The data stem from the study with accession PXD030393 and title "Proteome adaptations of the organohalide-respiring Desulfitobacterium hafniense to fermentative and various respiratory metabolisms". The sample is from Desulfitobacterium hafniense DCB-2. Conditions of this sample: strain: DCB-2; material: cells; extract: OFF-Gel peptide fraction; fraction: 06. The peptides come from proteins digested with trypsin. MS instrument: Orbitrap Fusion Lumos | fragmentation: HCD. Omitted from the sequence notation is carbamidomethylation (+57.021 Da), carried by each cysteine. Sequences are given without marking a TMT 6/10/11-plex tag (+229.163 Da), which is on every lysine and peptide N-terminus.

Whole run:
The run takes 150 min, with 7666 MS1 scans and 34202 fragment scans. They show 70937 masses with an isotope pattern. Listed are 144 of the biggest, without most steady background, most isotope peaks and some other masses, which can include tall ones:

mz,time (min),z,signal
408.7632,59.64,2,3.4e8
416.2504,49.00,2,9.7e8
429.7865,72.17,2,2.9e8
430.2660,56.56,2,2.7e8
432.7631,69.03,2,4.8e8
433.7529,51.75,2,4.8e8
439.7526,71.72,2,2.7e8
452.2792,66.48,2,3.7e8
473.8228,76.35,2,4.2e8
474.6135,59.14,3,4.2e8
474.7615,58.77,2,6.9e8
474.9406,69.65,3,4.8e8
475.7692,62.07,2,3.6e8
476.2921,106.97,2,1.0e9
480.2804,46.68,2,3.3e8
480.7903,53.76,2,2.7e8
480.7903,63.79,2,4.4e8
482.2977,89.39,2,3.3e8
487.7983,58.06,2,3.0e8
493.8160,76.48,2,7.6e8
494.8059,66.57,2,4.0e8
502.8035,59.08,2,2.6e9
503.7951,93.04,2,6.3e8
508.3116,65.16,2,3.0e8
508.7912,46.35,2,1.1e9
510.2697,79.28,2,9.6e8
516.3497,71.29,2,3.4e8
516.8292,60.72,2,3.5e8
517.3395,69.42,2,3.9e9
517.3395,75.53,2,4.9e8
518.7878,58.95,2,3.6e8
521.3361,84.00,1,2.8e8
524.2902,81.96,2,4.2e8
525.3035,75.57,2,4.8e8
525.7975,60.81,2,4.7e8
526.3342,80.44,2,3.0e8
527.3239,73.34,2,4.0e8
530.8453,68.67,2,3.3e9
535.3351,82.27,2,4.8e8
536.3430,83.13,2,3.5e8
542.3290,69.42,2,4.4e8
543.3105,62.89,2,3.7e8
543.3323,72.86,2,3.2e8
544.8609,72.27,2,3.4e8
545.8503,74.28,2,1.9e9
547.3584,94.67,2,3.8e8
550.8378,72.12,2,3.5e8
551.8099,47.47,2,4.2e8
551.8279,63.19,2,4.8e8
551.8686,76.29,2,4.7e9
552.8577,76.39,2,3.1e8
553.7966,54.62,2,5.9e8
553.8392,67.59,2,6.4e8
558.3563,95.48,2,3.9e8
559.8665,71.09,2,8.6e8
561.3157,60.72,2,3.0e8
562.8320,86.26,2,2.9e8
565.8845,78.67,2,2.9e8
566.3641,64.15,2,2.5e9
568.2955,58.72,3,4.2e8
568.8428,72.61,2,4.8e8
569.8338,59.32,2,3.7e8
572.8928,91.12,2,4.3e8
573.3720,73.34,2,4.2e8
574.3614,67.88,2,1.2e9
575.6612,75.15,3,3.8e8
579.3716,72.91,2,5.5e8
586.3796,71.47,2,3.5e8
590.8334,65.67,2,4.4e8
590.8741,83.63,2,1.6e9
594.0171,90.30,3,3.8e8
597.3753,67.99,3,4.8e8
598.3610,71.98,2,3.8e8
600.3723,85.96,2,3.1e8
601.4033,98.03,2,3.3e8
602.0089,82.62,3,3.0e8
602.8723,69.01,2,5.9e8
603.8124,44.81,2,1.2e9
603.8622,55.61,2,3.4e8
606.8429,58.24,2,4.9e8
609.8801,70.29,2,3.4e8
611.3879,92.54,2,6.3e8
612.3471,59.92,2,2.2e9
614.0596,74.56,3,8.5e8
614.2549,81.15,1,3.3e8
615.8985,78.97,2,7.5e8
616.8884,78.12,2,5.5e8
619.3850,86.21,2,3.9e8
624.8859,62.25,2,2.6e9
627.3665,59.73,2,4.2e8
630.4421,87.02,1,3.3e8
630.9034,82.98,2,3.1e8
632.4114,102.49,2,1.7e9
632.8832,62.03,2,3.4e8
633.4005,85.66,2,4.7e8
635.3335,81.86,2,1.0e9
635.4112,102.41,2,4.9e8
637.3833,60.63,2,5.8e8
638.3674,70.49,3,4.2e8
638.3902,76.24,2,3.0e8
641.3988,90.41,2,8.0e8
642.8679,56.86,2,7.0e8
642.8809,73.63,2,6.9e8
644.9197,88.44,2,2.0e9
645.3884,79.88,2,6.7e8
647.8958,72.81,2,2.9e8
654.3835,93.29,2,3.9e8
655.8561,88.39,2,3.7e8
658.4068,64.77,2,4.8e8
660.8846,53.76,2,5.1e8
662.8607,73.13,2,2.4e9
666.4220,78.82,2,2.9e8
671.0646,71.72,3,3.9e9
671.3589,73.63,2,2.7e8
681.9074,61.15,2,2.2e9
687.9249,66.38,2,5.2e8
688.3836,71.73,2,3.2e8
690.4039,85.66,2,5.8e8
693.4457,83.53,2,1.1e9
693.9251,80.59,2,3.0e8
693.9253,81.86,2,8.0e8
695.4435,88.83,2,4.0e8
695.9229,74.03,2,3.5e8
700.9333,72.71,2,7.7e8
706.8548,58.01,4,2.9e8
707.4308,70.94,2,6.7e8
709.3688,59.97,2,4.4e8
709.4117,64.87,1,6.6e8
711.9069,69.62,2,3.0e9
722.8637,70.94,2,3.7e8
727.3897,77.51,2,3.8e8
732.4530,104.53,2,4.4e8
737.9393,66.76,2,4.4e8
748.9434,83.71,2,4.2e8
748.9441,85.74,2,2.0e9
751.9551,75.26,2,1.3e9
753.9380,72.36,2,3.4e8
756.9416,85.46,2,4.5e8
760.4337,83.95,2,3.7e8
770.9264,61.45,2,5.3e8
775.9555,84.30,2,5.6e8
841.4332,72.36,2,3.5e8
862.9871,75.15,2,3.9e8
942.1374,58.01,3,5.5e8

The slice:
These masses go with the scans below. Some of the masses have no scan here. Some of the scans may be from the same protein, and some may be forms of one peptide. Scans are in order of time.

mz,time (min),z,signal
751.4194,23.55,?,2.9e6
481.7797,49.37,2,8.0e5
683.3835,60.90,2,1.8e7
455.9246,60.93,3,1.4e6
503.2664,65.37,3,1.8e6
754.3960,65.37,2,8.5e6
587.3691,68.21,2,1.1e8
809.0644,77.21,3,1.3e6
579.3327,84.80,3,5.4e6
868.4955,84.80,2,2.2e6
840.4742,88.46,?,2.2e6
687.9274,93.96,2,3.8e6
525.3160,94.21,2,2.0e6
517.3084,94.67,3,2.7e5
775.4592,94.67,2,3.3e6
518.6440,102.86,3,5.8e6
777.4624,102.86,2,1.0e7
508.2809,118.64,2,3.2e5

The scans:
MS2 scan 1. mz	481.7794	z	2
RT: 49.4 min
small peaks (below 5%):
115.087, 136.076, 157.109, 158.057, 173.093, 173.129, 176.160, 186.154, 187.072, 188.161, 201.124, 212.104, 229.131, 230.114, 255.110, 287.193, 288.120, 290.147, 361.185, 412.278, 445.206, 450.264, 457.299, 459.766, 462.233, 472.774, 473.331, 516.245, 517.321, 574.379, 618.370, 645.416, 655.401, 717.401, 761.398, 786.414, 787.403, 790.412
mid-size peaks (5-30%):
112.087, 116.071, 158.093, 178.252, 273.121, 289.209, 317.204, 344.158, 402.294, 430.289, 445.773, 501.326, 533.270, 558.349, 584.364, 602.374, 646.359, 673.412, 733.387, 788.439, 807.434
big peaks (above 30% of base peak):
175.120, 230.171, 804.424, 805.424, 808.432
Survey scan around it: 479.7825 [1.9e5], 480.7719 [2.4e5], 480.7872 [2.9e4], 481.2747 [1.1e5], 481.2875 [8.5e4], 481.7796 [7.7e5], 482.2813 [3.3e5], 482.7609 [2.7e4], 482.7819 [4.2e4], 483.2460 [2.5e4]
Ions assigned: 175.120 = y1, 533.270 = y5, 317.204 = b1, 430.289 = b2, 517.321 = b3, 646.359 = b4, 717.401 = b5, 788.439 = b6, 157.109 = y1-H2O, 158.093 = y1-NH3, 229.131 = y2-NH3, 516.245 = y5-NH3, 412.278 = b2-H2O, 289.209 = a1, 402.294 = a2, 618.370 = a4, 472.774 = precursor-H2O²⁺, 288.120 = int. SEA, 112.087 = Imm-R-NH3, 230.171 = cleaved tag
Matches: {"SISEAAR": 0.95}

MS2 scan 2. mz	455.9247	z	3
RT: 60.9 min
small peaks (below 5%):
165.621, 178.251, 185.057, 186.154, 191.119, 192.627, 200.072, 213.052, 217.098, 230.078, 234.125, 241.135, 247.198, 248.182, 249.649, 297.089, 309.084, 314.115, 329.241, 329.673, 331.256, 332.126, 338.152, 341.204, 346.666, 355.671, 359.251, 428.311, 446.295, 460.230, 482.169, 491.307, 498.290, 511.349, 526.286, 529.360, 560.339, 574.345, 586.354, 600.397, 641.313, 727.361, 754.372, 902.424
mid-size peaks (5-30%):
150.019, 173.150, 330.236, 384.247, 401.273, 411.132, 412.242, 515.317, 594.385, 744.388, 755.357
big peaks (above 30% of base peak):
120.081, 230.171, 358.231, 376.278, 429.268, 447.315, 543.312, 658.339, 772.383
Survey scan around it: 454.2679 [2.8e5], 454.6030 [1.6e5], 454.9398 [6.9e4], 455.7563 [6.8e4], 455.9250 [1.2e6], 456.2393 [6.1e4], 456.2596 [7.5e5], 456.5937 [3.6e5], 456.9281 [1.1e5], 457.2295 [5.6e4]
Ions assigned: 376.278 = y1, 447.315 = y2, 594.385 = y3, 358.231 = b1, 429.268 = b2, 543.312 = b3, 658.339 = b4, 772.383 = b5, 359.251 = y1-NH3, 412.242 = b2-NH3, 526.286 = b3-NH3, 641.313 = b4-NH3, 754.372 = b5-H2O, 755.357 = b5-NH3, 902.424 = b6-NH3, 330.236 = a1, 401.273 = a2, 515.317 = a3, 744.388 = a5, 230.078 = int. ND, 120.081 = Imm-F, 230.171 = cleaved tag
Matches: {"QANDNFAK": 0.99}

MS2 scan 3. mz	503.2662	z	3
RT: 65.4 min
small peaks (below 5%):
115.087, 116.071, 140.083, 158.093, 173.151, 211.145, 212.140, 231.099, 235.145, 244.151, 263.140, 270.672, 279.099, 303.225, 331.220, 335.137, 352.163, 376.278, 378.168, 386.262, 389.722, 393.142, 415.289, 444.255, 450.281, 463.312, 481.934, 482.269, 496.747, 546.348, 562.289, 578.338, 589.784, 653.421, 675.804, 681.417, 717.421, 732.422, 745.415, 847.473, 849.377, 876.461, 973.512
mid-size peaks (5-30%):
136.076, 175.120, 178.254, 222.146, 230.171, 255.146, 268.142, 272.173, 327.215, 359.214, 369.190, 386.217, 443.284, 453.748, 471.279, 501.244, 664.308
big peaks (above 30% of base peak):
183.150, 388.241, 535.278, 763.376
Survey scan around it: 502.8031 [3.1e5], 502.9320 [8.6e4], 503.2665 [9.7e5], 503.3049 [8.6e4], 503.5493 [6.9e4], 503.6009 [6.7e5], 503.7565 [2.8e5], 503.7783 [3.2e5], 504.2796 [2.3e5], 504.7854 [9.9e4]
Ions assigned: 175.120 = y1, 272.173 = y2, 386.217 = y3, 501.244 = y4, 664.308 = y5, 763.376 = y6, 876.461 = y7, 973.512 = y8, 331.220 = b1, 388.241 = b2, 535.278 = b3, 745.415 = b5, 158.093 = y1-NH3, 255.146 = y2-NH3, 369.190 = y3-NH3, 471.279 = b3-CH4SO, 681.417 = b5-CH4SO, 303.225 = a1, 717.421 = a5, 481.934 = precursor-CH4SO³⁺, 183.150 = int. PI-CO, 211.145 = int. PI, 235.145 = int. VY-CO, 263.140 = int. VY, 279.099 = int. YD, 378.168 = int. VYD, 393.142 = int. YDN, 136.076 = Imm-Y, 230.171 = cleaved tag
Matches: {"TGM(ox)PIVYDNPR": 0.99}

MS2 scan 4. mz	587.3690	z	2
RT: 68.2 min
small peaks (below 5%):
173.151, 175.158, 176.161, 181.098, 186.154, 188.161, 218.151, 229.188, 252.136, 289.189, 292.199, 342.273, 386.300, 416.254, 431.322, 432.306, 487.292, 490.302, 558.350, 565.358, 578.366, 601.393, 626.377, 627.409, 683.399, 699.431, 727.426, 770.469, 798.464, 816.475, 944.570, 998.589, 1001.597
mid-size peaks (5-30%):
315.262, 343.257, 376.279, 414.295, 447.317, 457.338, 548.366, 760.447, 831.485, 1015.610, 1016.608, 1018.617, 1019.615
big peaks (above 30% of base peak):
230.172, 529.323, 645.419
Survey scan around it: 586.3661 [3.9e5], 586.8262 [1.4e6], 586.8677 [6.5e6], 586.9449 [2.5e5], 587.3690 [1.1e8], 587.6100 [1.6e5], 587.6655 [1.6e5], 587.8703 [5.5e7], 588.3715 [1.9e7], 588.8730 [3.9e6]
Ions assigned: 376.279 = y1, 447.317 = y2, 548.366 = y3, 645.419 = y4, 760.447 = y5, 831.485 = y6, 343.257 = b1, 414.295 = b2, 529.323 = b3, 626.377 = b4, 727.426 = b5, 798.464 = b6, 627.409 = y4-H2O, 315.262 = a1, 386.300 = a2, 699.431 = a5, 770.469 = a6, 578.366 = precursor-H2O²⁺, 230.172 = cleaved tag
Matches: {"LADPTAK": 0.99}

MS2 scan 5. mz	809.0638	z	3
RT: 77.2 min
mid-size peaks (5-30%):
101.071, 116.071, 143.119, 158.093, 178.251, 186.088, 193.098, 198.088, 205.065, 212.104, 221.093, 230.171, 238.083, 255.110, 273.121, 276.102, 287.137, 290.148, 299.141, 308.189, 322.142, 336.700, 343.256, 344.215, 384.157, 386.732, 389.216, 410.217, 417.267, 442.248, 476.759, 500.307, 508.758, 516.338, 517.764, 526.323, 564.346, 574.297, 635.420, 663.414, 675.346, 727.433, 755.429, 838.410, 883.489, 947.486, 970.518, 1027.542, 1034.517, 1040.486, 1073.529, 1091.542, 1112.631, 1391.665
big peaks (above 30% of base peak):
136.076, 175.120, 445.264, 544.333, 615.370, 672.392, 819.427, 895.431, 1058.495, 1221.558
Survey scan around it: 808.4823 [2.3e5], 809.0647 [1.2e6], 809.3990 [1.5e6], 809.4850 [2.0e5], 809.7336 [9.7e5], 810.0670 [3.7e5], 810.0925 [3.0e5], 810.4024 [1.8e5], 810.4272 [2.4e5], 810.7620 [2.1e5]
Ions assigned: 175.120 = y1, 290.148 = y2, 389.216 = y3, 574.297 = y5, 675.346 = y6, 838.410 = y7, 895.431 = y8, 1058.495 = y9, 1221.558 = y10, 1391.665 = y12, 344.215 = b1, 445.264 = b2, 544.333 = b3, 615.370 = b4, 672.392 = b5, 819.427 = b6, 947.486 = b7, 1034.517 = b8, 1091.542 = b9, 158.093 = y1-NH3, 273.121 = y2-NH3, 1040.486 = y9-H2O, 526.323 = b3-H2O, 755.429 = b6-CH4SO, 883.489 = b7-CH4SO, 970.518 = b8-CH4SO, 1027.542 = b9-CH4SO, 1073.529 = b9-H2O, 417.267 = a2, 516.338 = a3, 186.088 = int. GQ, 193.098 = int. YG-CO, 205.065 = int. GM(ox), 221.093 = int. YG, 276.102 = int. M(ox)Q, 287.137 = int. TGQ, 322.142 = int. GYT, 384.157 = int. YYG, 101.071 = Imm-Q, 136.076 = Imm-Y, 230.171 = cleaved tag
Matches: {"NTVAGM(ox)QSGIYYGYTGQVDR": 0.99}

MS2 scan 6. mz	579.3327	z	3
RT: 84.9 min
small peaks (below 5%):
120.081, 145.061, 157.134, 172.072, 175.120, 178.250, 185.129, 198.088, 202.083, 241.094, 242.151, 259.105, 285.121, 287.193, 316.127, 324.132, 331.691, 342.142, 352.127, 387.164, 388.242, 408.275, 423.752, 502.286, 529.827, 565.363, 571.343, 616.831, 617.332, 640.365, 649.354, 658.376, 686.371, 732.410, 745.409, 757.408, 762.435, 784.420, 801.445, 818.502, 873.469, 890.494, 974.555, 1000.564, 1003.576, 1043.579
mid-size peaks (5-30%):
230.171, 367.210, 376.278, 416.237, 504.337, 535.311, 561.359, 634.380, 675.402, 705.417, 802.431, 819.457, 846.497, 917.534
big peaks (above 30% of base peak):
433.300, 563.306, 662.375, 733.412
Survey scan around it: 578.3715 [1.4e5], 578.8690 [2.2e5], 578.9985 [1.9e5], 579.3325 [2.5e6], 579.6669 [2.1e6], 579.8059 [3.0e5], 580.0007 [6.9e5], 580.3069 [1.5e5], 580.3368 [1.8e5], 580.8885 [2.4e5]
Ions assigned: 376.278 = y1, 433.300 = y2, 504.337 = y3, 561.359 = y4, 675.402 = y5, 762.435 = y6, 819.457 = y7, 890.494 = y8, 1003.576 = y9, 287.193 = b1, 416.237 = b2, 563.306 = b3, 662.375 = b4, 733.412 = b5, 846.497 = b6, 917.534 = b7, 974.555 = b8, 658.376 = y5-NH3, 745.409 = y6-NH3, 801.445 = y7-H2O, 802.431 = y7-NH3, 873.469 = y8-NH3, 1043.579 = b9-H2O, 388.242 = a2, 535.311 = a3, 634.380 = a4, 705.417 = a5, 818.502 = a6, 145.061 = int. GS, 157.134 = int. AL-CO, 172.072 = int. NG, 185.129 = int. AL, 202.083 = int. SN, 241.094 = int. GSN-H2O, 242.151 = int. LAG, 259.105 = int. GSN, 316.127 = int. GSNG, 120.081 = Imm-F, 230.171 = cleaved tag
Matches: {"GEFVALAGSNGAGK": 0.99}

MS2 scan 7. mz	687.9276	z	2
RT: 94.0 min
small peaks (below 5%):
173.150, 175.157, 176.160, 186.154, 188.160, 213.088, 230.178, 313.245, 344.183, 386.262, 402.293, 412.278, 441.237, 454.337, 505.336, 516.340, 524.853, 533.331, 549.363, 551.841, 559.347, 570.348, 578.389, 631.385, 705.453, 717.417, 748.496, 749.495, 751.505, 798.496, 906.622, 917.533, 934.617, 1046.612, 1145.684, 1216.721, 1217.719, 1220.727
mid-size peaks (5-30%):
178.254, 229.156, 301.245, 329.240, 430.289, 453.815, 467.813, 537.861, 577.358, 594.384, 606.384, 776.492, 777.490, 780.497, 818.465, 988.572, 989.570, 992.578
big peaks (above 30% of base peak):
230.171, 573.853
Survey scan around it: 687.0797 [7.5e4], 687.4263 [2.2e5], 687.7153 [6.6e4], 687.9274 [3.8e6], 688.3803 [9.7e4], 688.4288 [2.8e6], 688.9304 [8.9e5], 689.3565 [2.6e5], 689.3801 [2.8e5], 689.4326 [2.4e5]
Ions assigned: 229.156 = y2, 344.183 = y3, 441.237 = y4, 798.496 = y5, 1046.612 = y7, 329.240 = b1, 430.289 = b2, 577.358 = b3, 934.617 = b4, 467.813 = b4²⁺, 516.340 = b5²⁺, 573.853 = b6²⁺, 412.278 = b2-H2O, 559.347 = b3-H2O, 301.245 = a1, 402.293 = a2, 549.363 = a3, 906.622 = a4, 213.088 = int. PD, 505.336 = int. FK, 570.348 = int. KPD, 606.384 = int. TFK, 717.417 = int. FKPD, 230.171 = cleaved tag
Matches: {"VTFKPDPL": 0.99}

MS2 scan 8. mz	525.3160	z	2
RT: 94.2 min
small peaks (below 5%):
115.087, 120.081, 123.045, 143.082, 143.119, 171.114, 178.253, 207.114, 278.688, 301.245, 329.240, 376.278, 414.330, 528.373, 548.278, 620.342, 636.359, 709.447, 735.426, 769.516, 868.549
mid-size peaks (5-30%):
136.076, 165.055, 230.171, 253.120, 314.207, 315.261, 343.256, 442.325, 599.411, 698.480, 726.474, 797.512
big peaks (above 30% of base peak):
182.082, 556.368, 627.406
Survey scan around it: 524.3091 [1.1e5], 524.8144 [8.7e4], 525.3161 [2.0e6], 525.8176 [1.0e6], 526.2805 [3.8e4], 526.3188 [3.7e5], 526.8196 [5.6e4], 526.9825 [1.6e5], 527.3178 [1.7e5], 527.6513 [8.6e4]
Ions assigned: 182.082 = y1, 253.120 = y2, 343.256 = b1, 442.325 = b2, 556.368 = b3, 627.406 = b4, 726.474 = b5, 797.512 = b6, 868.549 = b7, 709.447 = b5-NH3, 315.261 = a1, 414.330 = a2, 528.373 = a3, 599.411 = a4, 698.480 = a5, 769.516 = a6, 115.087 = int. AA-CO, 143.082 = int. AA, 143.119 = int. AV-CO, 171.114 = int. AV, 136.076 = Imm-Y, 230.171 = cleaved tag
Matches: {"IVNAVAAY": 0.99}

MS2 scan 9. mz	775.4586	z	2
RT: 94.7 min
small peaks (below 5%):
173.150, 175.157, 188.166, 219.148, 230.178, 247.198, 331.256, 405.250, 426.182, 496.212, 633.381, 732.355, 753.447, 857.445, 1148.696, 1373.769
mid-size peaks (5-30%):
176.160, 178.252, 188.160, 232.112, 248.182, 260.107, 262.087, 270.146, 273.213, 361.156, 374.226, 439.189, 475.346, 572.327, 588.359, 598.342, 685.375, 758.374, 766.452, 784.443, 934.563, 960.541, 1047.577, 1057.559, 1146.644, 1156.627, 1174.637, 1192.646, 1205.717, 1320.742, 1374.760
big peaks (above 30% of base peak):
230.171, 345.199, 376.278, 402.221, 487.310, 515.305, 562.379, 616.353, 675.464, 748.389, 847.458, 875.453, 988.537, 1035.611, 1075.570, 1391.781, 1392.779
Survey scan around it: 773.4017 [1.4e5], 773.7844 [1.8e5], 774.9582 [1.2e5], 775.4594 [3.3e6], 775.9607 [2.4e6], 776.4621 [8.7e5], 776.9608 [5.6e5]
Ions assigned: 376.278 = y1, 475.346 = y2, 562.379 = y3, 675.464 = y4, 934.563 = y6, 1035.611 = y7, 1148.696 = y8, 1205.717 = y9, 345.199 = b1, 402.221 = b2, 515.305 = b3, 616.353 = b4, 875.453 = b6, 988.537 = b7, 1075.570 = b8, 1174.637 = b9, 598.342 = b4-H2O, 758.374 = b5-H2O, 857.445 = b6-H2O, 1057.559 = b8-H2O, 1156.627 = b9-H2O, 374.226 = a2, 487.310 = a3, 588.359 = a4, 847.458 = a6, 960.541 = a7, 1047.577 = a8, 1146.644 = a9, 766.452 = precursor-H2O²⁺, 232.112 = int. CV-CO, 260.107 = int. CV, 262.087 = int. TC, 361.156 = int. TCV, 230.171 = cleaved tag
Matches: {"DGLTCVLSVK": 0.99}

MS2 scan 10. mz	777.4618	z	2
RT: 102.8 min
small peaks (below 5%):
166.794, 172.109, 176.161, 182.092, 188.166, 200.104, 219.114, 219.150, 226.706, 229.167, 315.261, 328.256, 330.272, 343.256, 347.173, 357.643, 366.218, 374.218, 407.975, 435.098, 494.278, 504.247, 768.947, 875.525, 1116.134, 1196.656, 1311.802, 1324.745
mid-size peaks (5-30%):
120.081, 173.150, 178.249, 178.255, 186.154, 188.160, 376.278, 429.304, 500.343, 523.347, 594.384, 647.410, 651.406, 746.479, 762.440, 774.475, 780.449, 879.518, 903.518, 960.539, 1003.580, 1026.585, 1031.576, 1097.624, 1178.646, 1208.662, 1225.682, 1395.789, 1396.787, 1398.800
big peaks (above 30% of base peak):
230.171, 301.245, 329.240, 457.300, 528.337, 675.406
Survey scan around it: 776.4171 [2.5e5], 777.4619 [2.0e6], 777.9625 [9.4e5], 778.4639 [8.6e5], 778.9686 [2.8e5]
Ions assigned: 376.278 = y1, 523.347 = y2, 594.384 = y3, 651.406 = y4, 780.449 = y5, 879.518 = y6, 1026.585 = y7, 1097.624 = y8, 1225.682 = y9, 329.240 = b1, 457.300 = b2, 528.337 = b3, 675.406 = b4, 774.475 = b5, 903.518 = b6, 960.539 = b7, 1031.576 = b8, 1178.646 = b9, 762.440 = y5-H2O, 1208.662 = y9-NH3, 301.245 = a1, 429.304 = a2, 500.343 = a3, 647.410 = a4, 746.479 = a5, 875.525 = a6, 1003.580 = a8, 768.947 = precursor-NH3²⁺, 172.109 = int. QA-CO, 200.104 = int. QA, 219.114 = int. AF, 347.173 = int. QAF, 120.081 = Imm-F, 230.171 = cleaved tag
Matches: {"VQAFVEGAFK": 0.99}

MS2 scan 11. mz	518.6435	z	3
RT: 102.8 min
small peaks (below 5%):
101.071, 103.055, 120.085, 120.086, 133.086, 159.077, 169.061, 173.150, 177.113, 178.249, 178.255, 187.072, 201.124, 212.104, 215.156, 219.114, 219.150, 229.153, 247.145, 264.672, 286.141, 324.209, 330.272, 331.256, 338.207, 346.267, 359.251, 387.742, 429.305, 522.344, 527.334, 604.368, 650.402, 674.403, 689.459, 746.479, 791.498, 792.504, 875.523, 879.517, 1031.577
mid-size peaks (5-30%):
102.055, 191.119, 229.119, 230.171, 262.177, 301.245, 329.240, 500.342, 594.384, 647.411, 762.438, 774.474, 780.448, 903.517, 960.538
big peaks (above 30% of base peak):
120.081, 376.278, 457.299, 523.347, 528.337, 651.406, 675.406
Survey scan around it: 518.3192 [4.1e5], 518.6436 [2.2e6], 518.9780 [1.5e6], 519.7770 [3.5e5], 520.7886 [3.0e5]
The same neutral mass as scan 10, in a different charge state and at about the same time. Shared peaks include scan 10's b7, b8, y1, y2, y3, y4, y5 and y6.
Ions assigned: 376.278 = y1, 523.347 = y2, 262.177 = y2²⁺, 594.384 = y3, 651.406 = y4, 780.448 = y5, 879.517 = y6, 329.240 = b1, 457.299 = b2, 528.337 = b3, 675.406 = b4, 774.474 = b5, 903.517 = b6, 960.538 = b7, 1031.577 = b8, 359.251 = y1-NH3, 762.438 = y5-H2O, 301.245 = a1, 429.305 = a2, 500.342 = a3, 647.411 = a4, 746.479 = a5, 875.523 = a6, 159.077 = int. EG-CO, 169.061 = int. EG-H2O, 187.072 = int. EG, 191.119 = int. AF-CO, 201.124 = int. VE-CO, 219.114 = int. AF, 219.150 = int. FV-CO, 229.119 = int. VE, 247.145 = int. FV, 286.141 = int. VEG, 101.071 = Imm-Q, 102.055 = Imm-E, 120.081 = Imm-F, 230.171 = cleaved tag
Matches: {"VQAFVEGAFK": 0.99}

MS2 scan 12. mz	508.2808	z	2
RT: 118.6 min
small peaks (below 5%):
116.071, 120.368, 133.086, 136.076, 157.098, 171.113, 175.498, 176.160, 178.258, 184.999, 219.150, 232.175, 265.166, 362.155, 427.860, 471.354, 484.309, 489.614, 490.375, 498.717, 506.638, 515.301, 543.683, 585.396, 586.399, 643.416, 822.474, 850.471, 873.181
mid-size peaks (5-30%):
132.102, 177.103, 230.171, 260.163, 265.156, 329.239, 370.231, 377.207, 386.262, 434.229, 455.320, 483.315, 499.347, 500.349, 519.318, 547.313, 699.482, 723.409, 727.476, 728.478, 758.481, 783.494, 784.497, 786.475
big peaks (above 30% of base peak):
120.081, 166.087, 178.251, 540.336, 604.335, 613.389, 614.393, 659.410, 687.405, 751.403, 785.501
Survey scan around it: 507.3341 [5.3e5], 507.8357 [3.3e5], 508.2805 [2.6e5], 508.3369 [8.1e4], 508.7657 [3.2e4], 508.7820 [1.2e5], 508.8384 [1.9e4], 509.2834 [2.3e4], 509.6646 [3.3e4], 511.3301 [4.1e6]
Ions assigned: 166.087 = y1, 265.156 = y2, 377.207 = b1, 434.229 = b2, 547.313 = b3, 604.335 = b4, 751.403 = b5, 850.471 = b6, 370.231 = b2-CH4SO, 483.315 = b3-CH4SO, 540.336 = b4-CH4SO, 687.405 = b5-CH4SO, 786.475 = b6-CH4SO, 519.318 = a3, 723.409 = a5, 822.474 = a6, 120.081 = Imm-F, 230.171 = cleaved tag
Matches: {"M(ox)GLGFVF": 0.99}

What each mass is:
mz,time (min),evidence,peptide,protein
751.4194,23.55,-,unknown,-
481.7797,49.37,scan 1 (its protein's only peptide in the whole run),SISEAAR,"Transcriptional regulator, LysR family (B8FWY7) (rests on one peptide)"
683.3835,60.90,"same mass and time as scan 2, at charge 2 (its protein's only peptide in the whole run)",QANDNFAK,Probable membrane transporter protein (B8G1C6) (rests on one peptide)
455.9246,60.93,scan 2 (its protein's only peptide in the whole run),QANDNFAK,Probable membrane transporter protein (B8G1C6) (rests on one peptide)
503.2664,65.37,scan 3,TGM(ox)PIVYDNPR,coaX
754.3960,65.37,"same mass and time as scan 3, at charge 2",TGM(ox)PIVYDNPR,coaX
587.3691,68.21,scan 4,LADPTAK,Alkyl hydroperoxide reductase C (B8FTZ4)
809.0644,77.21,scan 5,NTVAGM(ox)QSGIYYGYTGQVDR,coaX
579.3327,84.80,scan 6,GEFVALAGSNGAGK,ABC transporter related (B8FSB6)
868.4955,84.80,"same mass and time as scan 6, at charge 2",GEFVALAGSNGAGK,ABC transporter related (B8FSB6)
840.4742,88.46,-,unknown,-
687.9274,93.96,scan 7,VTFKPDPL,DNA topoisomerase (ATP-hydrolyzing) (B8FW90)
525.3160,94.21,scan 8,IVNAVAAY,coaX
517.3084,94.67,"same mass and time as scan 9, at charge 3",DGLTCVLSVK,DNA topoisomerase (ATP-hydrolyzing) (B8FW90)
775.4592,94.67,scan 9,DGLTCVLSVK,DNA topoisomerase (ATP-hydrolyzing) (B8FW90)
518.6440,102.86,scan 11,VQAFVEGAFK,Alkyl hydroperoxide reductase C (B8FTZ4)
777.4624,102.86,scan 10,VQAFVEGAFK,Alkyl hydroperoxide reductase C (B8FTZ4)
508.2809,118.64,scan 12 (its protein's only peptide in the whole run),M(ox)GLGFVF,spoIIAB (rests on one peptide)

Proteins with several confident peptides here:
- Scans 3, 5 and 8: 3 peptides of Type III pantothenate kinase (coaX, B8FZE5). These scans cover residues 94-104, 111-118 and 183-202 of its 258 residues.
- Scans 4, 10 and 11: 2 peptides of Alkyl hydroperoxide reductase C (Dhaf_0476, B8FTZ4). These scans cover residues 13-22 and 97-103 of its 187 residues.
- Scans 7 and 9: 2 peptides of DNA topoisomerase (ATP-hydrolyzing) (Dhaf_2676, B8FW90). These scans cover residues 170-177 and 322-331 of its 638 residues.